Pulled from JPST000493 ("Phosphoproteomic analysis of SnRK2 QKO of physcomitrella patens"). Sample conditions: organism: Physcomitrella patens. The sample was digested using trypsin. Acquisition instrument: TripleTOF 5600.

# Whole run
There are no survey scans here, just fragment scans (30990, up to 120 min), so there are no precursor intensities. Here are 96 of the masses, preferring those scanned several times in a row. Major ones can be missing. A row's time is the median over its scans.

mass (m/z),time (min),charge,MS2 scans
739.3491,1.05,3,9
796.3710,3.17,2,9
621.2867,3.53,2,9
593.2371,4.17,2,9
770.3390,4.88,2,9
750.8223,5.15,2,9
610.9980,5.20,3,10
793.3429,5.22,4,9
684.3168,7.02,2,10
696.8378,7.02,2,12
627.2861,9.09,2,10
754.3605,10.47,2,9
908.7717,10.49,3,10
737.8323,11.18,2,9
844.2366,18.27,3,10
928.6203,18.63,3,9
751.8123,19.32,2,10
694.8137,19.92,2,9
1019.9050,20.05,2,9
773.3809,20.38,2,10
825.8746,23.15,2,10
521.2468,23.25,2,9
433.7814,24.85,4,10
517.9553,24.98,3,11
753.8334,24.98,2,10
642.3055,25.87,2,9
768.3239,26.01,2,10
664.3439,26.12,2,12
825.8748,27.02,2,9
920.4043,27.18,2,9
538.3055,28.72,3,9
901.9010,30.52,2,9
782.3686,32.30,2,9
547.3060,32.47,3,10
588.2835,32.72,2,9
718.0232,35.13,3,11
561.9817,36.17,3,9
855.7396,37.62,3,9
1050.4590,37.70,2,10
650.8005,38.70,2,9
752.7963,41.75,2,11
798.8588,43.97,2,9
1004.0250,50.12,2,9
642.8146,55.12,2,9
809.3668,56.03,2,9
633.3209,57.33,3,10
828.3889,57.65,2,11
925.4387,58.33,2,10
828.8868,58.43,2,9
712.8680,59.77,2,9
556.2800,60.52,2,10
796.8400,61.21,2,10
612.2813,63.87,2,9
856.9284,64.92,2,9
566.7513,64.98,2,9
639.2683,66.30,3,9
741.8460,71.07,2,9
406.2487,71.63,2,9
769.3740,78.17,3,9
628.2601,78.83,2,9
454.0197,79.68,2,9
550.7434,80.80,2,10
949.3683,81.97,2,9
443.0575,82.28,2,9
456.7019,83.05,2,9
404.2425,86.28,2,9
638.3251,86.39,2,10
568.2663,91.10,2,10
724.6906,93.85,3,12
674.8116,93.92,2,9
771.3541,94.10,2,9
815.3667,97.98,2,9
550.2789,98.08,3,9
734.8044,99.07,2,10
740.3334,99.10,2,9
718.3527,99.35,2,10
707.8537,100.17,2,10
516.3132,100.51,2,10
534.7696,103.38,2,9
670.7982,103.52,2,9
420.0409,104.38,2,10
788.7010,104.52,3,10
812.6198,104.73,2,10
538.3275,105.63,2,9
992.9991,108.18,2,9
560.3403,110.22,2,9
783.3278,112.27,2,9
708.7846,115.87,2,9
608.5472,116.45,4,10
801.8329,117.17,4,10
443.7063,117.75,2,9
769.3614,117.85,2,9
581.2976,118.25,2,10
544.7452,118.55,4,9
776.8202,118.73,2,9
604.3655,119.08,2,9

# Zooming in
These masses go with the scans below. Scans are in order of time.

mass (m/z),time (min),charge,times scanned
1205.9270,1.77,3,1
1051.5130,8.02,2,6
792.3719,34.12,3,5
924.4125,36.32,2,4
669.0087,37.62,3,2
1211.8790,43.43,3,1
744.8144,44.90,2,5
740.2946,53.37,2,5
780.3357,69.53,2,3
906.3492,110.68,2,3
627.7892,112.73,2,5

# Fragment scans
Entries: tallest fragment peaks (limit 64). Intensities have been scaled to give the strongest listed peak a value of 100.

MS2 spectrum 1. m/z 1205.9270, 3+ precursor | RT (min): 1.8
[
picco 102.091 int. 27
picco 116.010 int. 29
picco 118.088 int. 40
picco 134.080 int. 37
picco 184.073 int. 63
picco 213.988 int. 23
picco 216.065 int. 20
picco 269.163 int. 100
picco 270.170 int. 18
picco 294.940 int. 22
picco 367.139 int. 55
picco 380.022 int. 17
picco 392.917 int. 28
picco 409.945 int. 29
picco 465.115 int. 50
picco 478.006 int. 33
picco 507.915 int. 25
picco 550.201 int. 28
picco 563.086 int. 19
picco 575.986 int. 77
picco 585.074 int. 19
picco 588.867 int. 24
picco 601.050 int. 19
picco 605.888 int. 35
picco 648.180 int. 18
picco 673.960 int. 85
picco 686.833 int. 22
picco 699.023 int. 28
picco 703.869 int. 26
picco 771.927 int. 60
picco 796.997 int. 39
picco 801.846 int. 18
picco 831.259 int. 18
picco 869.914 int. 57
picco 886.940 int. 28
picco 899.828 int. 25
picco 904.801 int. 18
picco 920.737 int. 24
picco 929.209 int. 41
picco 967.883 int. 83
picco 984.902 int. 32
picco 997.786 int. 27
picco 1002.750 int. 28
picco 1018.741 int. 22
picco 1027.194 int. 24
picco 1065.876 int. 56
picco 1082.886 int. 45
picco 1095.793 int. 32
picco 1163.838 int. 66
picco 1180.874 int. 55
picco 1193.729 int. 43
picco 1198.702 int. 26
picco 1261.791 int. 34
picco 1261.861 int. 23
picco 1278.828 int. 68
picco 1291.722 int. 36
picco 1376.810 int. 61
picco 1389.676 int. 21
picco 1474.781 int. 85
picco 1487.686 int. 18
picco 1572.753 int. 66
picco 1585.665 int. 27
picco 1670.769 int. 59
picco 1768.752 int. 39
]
Match: none found

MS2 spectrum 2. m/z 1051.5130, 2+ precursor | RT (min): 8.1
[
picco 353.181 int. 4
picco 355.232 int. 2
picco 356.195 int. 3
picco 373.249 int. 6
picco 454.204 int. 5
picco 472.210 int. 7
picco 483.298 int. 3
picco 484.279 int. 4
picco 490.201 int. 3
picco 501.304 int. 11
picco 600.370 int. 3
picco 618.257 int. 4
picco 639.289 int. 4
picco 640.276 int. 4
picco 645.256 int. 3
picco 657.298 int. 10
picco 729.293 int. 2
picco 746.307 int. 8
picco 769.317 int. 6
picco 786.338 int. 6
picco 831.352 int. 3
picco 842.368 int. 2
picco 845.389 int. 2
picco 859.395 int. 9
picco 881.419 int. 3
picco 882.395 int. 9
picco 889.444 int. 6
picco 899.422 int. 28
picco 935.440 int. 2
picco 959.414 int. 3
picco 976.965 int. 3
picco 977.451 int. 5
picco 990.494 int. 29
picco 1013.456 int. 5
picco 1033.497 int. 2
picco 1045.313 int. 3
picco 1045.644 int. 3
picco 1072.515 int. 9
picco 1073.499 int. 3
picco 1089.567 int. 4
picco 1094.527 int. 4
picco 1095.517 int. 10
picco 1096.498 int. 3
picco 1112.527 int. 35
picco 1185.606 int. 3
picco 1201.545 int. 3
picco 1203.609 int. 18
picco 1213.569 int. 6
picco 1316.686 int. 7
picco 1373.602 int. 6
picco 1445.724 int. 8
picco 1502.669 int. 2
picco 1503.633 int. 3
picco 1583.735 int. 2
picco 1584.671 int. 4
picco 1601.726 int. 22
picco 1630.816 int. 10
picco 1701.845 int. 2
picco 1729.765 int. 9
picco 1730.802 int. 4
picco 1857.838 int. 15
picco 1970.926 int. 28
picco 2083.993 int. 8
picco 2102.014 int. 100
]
Match: GQNTAGQEINVTC[+57.0215]EVQQLL
Est. probability: 99%
Ion assignments: 373.249 y3+, 501.304 y4+, 600.370 y5+, 889.444 y7+, 990.494 y8+, 1089.567 y9+, 1203.609 y10+, 1316.686 y11+, 1445.724 y12+, 1630.816 y14+, 1701.845 y15+, 472.210 b5+, 657.298 b7+, 786.338 b8+, 899.422 b9+, 1013.456 b10+, 1112.527 b11+, 1213.569 b12+, 1373.602 b13+, 1502.669 b14+, 1601.726 b15+, 1729.765 b16+, 1857.838 b17+, 1970.926 b18+, 355.232 y3-H2O+, 484.279 y4-NH3+, 1072.515 y9-NH3+, 1185.606 y10-H2O+, 454.204 b5-H2O+, 639.289 b7-H2O+, 640.276 b7-NH3+, 769.317 b8-NH3+, 881.419 b9-H2O+, 882.395 b9-NH3+, 1094.527 b11-H2O+, 1095.517 b11-NH3+, 1583.735 b15-H2O+, 1584.671 b15-NH3+, 2102.014 precursor+, 356.195 internal-VQQ

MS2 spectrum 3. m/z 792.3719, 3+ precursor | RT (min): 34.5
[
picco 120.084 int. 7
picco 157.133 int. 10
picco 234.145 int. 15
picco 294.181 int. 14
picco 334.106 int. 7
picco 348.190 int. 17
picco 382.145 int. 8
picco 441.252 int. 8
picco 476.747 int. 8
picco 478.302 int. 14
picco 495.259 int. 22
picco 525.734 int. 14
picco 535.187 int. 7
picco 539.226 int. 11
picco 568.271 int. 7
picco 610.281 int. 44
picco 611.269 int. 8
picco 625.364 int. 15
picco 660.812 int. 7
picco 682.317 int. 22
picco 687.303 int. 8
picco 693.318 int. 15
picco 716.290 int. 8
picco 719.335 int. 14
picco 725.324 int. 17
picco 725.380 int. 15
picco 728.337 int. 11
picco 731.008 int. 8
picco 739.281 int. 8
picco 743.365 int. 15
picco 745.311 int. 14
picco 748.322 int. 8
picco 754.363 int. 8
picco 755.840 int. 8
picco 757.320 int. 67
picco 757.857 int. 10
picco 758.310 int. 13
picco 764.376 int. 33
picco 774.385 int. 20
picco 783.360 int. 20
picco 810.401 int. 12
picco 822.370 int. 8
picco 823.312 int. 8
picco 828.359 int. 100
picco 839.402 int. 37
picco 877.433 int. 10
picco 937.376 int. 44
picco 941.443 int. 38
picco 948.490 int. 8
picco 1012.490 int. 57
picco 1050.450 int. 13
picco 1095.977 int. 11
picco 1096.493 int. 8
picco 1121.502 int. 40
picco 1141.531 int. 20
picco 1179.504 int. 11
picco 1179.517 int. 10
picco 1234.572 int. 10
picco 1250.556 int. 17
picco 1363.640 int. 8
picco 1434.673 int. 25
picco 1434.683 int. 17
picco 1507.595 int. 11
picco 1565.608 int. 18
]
Match: LAPPVFGSS[+79.9663]ANLEALAM[+15.9949]DFNSK
Est. probability: 55%
Next best: LAPPVFGS[+79.9663]SANLEALAM[+15.9949]DFNSK 40%
Localization is not certain.
Ion assignments for the first candidate: 234.145 y2+, 348.190 y3+, 495.259 y4+, 610.281 y5+, 757.320 y6+, 828.359 y7+, 941.443 y8+, 1012.490 y9+, 1141.531 y10+, 1095.977 y20++, 478.302 b5+, 625.364 b6+, 1121.502 b11+, 1234.572 b12+, 1363.640 b13+, 1434.673 b14+, 693.318 y6-CH4SO+, 157.133 a2+, 294.181 internal-PPV, 334.106 internal-AM[+15.9949]D, 441.252 internal-PPVF

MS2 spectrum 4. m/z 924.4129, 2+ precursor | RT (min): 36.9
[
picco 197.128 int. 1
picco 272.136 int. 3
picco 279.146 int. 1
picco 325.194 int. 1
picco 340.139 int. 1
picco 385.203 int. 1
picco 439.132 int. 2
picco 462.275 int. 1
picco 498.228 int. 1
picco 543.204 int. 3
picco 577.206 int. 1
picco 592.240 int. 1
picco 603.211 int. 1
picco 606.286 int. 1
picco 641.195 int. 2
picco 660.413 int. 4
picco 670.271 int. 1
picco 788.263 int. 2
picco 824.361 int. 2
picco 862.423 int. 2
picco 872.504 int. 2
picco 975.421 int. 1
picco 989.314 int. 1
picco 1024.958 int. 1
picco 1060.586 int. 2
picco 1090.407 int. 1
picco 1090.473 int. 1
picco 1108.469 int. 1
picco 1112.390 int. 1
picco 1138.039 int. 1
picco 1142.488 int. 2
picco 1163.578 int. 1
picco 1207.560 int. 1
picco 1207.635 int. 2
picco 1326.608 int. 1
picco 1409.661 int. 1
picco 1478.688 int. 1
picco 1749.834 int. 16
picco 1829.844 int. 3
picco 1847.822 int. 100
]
Match: RDS[+79.9663]SDFSTPDATISLR
Est. probability: 75%
Next best: RDSS[+79.9663]DFSTPDATISLR 15%
Localization is not certain.
Ion assignments for the first candidate: 1207.635 y11+, 272.136 b2+, 439.132 b3+, 641.195 b5+, 788.263 b6+, 975.421 b9-H3PO4+, 1847.822 precursor+

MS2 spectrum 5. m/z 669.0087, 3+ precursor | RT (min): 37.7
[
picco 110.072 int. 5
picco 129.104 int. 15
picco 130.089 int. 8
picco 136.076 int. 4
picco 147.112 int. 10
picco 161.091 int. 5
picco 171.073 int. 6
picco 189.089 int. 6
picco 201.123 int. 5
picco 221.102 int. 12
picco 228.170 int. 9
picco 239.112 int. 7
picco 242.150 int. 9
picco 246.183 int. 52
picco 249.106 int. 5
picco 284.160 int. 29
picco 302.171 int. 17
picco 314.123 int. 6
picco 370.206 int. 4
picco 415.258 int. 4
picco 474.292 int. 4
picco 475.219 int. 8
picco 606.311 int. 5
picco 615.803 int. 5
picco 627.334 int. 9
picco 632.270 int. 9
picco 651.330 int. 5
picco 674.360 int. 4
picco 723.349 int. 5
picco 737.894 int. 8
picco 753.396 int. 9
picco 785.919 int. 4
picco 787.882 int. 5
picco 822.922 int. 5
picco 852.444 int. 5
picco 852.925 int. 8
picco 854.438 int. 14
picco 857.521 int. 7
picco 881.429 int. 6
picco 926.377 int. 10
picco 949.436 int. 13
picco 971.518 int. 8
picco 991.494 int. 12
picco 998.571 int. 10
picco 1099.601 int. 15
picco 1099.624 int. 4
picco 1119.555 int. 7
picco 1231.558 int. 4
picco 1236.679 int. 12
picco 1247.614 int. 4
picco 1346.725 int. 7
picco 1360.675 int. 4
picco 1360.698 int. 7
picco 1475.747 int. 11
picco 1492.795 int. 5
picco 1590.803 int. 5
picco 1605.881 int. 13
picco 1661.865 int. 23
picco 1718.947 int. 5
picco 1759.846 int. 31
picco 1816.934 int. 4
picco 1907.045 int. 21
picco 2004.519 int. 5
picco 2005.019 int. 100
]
Match: TSILQQHTGS[+79.9663]LRELDVK
Est. probability: 90%
Next best: TSILQQHT[+79.9663]GSLRELDVK 10%
Localization is not certain.
Ion assignments for the first candidate: 147.112 y1+, 246.183 y2+, 474.292 y4+, 1590.803 y13+, 852.444 y14++, 1816.934 y15+, 189.089 b2+, 302.171 b3+, 415.258 b4+, 822.922 b14++, 1759.846 b15+, 129.104 y1-H2O+, 130.089 y1-NH3+, 228.170 y2-H2O+, 998.571 y9-H3PO4+, 1099.601 y10-H3PO4+, 1236.679 y11-H3PO4+, 723.349 y12-NH3++, 1492.795 y13-H3PO4+, 1605.881 y14-H3PO4+, 1718.947 y15-H3PO4+, 171.073 b2-H2O+, 284.160 b3-H2O+, 1661.865 b15-H3PO4+, 161.091 a2+, 2005.019 precursor+, 110.072 H immonium

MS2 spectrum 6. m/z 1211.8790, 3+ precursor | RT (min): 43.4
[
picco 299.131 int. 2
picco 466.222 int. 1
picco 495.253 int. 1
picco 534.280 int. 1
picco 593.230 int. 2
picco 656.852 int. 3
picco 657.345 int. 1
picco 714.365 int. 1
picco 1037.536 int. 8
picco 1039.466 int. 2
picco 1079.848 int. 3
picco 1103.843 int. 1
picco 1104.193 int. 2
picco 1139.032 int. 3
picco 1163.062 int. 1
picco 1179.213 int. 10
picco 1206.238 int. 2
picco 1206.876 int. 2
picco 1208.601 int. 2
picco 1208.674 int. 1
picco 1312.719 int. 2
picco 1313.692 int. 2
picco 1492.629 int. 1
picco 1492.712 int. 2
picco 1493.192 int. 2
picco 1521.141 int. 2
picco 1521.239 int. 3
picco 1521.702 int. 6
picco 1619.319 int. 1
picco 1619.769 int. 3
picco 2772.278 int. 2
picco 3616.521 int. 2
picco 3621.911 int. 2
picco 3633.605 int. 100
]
Match: TGS[+79.9663]APVGPDSSTGYSLNGNYNSDFKPSAGAVAEAHK
Est. probability: 50%
Next best: T[+79.9663]GSAPVGPDSSTGYSLNGNYNSDFKPSAGAVAEAHK 35%
Localization is not certain.
Ion assignments for the first candidate: 1037.536 y11+, 656.852 y13++, 714.365 y14++, 1139.032 y22++, 2772.278 y27+, 593.230 b6+, 299.131 b4-H3PO4+, 495.253 b6-H3PO4+, 1039.466 b12-H3PO4+, 1179.213 precursor-H3PO4+++, 3633.605 precursor+

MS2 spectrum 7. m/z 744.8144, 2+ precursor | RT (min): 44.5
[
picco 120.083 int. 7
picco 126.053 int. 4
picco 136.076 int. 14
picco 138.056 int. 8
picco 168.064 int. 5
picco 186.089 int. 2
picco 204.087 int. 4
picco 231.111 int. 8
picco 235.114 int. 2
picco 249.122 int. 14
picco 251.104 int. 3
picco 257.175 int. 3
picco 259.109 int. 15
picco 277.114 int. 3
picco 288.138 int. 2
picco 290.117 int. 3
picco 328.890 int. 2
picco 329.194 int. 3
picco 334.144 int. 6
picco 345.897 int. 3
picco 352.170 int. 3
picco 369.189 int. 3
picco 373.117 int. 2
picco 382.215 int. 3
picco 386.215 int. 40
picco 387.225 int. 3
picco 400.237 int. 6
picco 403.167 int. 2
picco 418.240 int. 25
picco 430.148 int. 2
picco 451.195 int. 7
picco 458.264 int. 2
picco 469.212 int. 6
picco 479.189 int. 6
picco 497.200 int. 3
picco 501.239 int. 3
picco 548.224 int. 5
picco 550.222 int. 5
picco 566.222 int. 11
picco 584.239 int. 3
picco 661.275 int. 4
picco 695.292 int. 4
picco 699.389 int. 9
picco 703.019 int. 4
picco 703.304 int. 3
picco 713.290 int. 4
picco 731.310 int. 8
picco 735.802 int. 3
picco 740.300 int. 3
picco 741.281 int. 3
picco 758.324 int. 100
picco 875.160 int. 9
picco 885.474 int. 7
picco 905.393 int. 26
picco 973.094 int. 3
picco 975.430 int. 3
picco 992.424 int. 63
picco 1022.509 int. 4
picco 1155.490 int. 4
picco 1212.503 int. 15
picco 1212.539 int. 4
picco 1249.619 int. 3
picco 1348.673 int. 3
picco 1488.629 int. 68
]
Match: EFGYSFPC[+57.0215]DGPGR
Est. probability: 99%
Ion assignments: 329.194 y3+, 386.215 y4+, 501.239 y5+, 661.275 y6+, 758.324 y7+, 905.393 y8+, 992.424 y9+, 1155.490 y10+, 1212.503 y11+, 277.114 b2+, 334.144 b3+, 497.200 b4+, 584.239 b5+, 731.310 b6+, 369.189 y4-NH3+, 740.300 y7-H2O+, 259.109 b2-H2O+, 479.189 b4-H2O+, 566.222 b5-H2O+, 713.290 b6-H2O+, 249.122 a2+, 469.212 a4+, 703.304 a6+, 735.802 precursor-H2O++, 1488.629 precursor+, 251.104 internal-YS, 373.117 internal-PC[+57.0215]D, 120.083 F immonium, 136.076 Y immonium

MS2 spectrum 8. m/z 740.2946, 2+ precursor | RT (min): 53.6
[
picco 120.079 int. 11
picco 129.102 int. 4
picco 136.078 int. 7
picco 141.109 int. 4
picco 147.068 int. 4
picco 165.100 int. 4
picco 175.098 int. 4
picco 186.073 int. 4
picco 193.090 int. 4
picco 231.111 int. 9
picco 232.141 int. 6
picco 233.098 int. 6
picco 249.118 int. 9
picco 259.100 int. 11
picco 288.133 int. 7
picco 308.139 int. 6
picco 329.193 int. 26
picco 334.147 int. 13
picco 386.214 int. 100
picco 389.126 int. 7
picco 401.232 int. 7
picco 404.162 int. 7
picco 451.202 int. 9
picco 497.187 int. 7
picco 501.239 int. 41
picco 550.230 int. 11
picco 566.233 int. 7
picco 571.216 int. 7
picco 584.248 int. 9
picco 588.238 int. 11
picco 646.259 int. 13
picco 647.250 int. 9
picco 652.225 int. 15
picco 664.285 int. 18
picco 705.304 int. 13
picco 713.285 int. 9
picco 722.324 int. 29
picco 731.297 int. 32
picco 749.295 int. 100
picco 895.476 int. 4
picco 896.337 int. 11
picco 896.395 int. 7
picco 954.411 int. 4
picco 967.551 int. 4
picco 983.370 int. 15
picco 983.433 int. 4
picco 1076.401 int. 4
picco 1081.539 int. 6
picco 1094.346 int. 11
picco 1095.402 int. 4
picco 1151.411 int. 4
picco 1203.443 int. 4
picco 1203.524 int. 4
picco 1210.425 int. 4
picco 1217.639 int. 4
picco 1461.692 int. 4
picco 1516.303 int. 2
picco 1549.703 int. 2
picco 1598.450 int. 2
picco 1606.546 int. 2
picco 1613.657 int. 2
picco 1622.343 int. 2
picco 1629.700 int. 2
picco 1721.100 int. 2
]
Against scan 7, this peptide measures about 9.04 Da lighter. The peaks in common include that scan's b6+, y3+, y4+ and y5+. Shifted by that mass: that scan's y6+ to 652.225, y7+ to 749.295, y9+ to 983.370.
Match: EFGYSFPC[+47.9847]DGPGR
Est. probability: 90%
Ion assignments: 232.141 y2+, 329.193 y3+, 386.214 y4+, 501.239 y5+, 652.225 y6+, 749.295 y7+, 983.370 y9+, 731.297 b6+, 1151.411 b10+, 566.233 b5-H2O+, 713.285 b6-H2O+, 249.118 a2+, 120.079 F immonium, 136.078 Y immonium

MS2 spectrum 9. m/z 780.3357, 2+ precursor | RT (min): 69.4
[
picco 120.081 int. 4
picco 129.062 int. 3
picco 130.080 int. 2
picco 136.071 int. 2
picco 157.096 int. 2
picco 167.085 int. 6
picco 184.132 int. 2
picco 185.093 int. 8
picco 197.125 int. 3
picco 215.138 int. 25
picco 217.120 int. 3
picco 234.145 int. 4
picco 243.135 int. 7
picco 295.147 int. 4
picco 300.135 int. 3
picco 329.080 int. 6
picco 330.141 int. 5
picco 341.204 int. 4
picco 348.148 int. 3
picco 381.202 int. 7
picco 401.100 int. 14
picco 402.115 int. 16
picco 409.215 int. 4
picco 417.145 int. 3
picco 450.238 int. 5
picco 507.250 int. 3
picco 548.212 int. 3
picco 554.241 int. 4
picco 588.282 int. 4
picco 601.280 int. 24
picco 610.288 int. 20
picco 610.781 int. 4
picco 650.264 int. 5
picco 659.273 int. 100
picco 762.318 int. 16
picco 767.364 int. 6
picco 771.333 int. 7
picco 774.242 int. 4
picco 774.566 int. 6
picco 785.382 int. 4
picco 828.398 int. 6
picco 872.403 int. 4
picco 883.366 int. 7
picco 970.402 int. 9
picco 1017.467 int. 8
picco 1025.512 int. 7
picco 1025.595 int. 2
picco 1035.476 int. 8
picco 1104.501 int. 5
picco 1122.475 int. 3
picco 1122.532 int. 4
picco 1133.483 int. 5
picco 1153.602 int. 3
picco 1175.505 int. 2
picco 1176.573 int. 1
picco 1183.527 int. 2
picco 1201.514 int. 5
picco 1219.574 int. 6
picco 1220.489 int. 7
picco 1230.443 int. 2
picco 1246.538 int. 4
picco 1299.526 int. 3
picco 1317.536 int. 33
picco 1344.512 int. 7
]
Match: EIPSYSSFTS[+79.9663]FSK
Est. probability: 90%
Next best: EIPSYSSFTSFS[+79.9663]K 5%
Localization is not certain.
Ion assignments for the first candidate: 234.145 y2+, 548.212 y4+, 883.366 y7+, 970.402 y8+, 1220.489 y10+, 1317.536 y11+, 659.273 y11++, 243.135 b2+, 217.120 y2-NH3+, 450.238 y4-H3PO4+, 785.382 y7-H3PO4+, 872.403 y8-H3PO4+, 1035.476 y9-H3PO4+, 1122.532 y10-H3PO4+, 1219.574 y11-H3PO4+, 1299.526 y11-H2O+, 610.288 y11-H3PO4++, 650.264 y11-H2O++, 409.215 b4-H2O+, 215.138 a2+, 771.333 precursor-H2O++, 157.096 internal-PS-CO, 185.093 internal-PS, 120.081 F immonium

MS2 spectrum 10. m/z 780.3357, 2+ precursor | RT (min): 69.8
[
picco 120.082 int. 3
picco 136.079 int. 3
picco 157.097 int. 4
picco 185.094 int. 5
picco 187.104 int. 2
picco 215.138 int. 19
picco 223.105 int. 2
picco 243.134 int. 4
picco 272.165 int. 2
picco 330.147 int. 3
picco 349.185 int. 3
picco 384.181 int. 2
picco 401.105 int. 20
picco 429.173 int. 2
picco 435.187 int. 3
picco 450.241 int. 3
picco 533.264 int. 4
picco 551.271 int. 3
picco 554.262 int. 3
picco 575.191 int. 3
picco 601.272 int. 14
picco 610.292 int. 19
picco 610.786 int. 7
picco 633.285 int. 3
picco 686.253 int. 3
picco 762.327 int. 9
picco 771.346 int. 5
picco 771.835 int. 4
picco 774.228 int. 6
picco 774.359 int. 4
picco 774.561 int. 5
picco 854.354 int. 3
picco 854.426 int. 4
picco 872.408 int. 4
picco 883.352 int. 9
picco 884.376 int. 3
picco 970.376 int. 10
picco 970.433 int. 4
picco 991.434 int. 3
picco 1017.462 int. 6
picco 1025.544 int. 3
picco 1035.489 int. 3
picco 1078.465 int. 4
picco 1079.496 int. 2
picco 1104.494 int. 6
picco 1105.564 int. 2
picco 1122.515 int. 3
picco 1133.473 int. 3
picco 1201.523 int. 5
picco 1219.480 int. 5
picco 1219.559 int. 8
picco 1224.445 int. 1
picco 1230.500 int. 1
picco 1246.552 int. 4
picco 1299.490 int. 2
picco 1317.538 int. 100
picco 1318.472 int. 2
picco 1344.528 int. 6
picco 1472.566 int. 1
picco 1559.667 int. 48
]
The same precursor as scan 9 and at about the same time. A modification may sit on another residue here, which would move the fragments between the two sites. The peaks in common include scan 9's b2+, y7+ and y11+.
Match: EIPSYSSFTSFS[+79.9663]K
Est. probability: 70%
Next best: EIPSYSSFTS[+79.9663]FSK 20%
Localization is not certain.
Ion assignments for the first candidate: 883.352 y7+, 970.376 y8+, 1133.473 y9+, 1317.538 y11+, 243.134 b2+, 1246.552 b11+, 450.241 y4-H3PO4+, 872.408 y8-H3PO4+, 1035.489 y9-H3PO4+, 1122.515 y10-H3PO4+, 1219.559 y11-H3PO4+, 610.292 y11-H3PO4++, 215.138 a2+, 771.346 precursor-H2O++, 771.835 precursor-NH3++, 1559.667 precursor+, 435.187 internal-PSYS, 120.082 F immonium

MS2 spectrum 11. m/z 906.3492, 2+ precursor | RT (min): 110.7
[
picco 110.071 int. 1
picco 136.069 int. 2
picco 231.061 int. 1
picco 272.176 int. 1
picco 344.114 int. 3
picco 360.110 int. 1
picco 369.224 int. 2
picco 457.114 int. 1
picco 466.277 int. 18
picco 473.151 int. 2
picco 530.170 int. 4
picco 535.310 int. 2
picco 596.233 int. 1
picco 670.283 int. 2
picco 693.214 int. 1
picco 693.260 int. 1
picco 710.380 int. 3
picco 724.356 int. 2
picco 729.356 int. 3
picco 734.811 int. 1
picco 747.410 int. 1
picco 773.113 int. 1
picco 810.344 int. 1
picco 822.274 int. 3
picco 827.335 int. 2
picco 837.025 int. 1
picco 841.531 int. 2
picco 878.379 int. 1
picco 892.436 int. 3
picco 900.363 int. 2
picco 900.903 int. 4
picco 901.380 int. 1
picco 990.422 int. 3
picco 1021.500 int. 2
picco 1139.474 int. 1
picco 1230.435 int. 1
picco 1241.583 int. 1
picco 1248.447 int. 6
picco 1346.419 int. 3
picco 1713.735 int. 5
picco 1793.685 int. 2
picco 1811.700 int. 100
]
Match: [+42.0106]-ADDEGYEYGHS[+79.9663]PPPR
Est. probability: 99%
Ion assignments: 272.176 y2+, 369.224 y3+, 466.277 y4+, 990.422 y8+, 670.283 y11++, 734.811 y12++, 344.114 b3+, 473.151 b4+, 530.170 b5+, 822.274 b7+, 1346.419 b11+, 810.344 y7-NH3+, 892.436 y8-H3PO4+, 1021.500 y9-H3PO4+, 1241.583 y11-H3PO4+, 1248.447 b11-H3PO4+, 1811.700 precursor+, 110.071 H immonium

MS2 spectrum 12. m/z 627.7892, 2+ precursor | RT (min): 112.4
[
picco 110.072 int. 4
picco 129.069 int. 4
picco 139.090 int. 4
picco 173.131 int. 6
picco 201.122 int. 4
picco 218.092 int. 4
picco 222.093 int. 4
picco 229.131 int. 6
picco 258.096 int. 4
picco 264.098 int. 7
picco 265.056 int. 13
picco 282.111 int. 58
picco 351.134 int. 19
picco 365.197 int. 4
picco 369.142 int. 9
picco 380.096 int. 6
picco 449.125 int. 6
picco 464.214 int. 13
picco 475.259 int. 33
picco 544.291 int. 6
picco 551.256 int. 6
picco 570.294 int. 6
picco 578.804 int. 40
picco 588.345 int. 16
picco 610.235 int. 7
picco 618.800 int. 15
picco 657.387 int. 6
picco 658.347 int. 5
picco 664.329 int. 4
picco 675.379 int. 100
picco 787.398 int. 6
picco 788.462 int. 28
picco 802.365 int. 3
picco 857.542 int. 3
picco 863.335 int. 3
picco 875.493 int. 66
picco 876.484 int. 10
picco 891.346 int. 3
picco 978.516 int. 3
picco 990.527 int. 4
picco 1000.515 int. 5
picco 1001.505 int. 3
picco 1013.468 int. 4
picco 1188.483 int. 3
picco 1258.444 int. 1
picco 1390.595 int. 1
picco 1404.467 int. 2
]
Match: S[+79.9663]PDSISITQAR
Est. probability: 99%
Ion assignments: 475.259 y4+, 588.345 y5+, 675.379 y6+, 788.462 y7+, 875.493 y8+, 990.527 y9+, 544.291 y10++, 265.056 b2+, 229.131 y2-NH3+, 658.347 y6-NH3+, 282.111 b3-H3PO4+, 369.142 b4-H3PO4+, 578.804 precursor-H3PO4++, 201.122 internal-SI

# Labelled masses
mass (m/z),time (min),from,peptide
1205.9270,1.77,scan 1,unassigned
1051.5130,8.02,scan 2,GQNTAGQEINVTC[+57.0215]EVQQLL
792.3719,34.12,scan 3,LAPPVFGSS[+79.9663]ANLEALAM[+15.9949]DFNSK (site uncertain)
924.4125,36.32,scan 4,RDS[+79.9663]SDFSTPDATISLR (site uncertain)
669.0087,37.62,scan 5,TSILQQHTGS[+79.9663]LRELDVK (site uncertain)
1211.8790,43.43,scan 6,TGS[+79.9663]APVGPDSSTGYSLNGNYNSDFKPSAGAVAEAHK (site uncertain)
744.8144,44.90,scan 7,EFGYSFPC[+57.0215]DGPGR
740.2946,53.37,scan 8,EFGYSFPC[+47.9847]DGPGR
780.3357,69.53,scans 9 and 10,EIPSYSSFTS[+79.9663]FSK (site uncertain)
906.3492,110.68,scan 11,[+42.0106]-ADDEGYEYGHS[+79.9663]PPPR
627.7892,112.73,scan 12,S[+79.9663]PDSISITQAR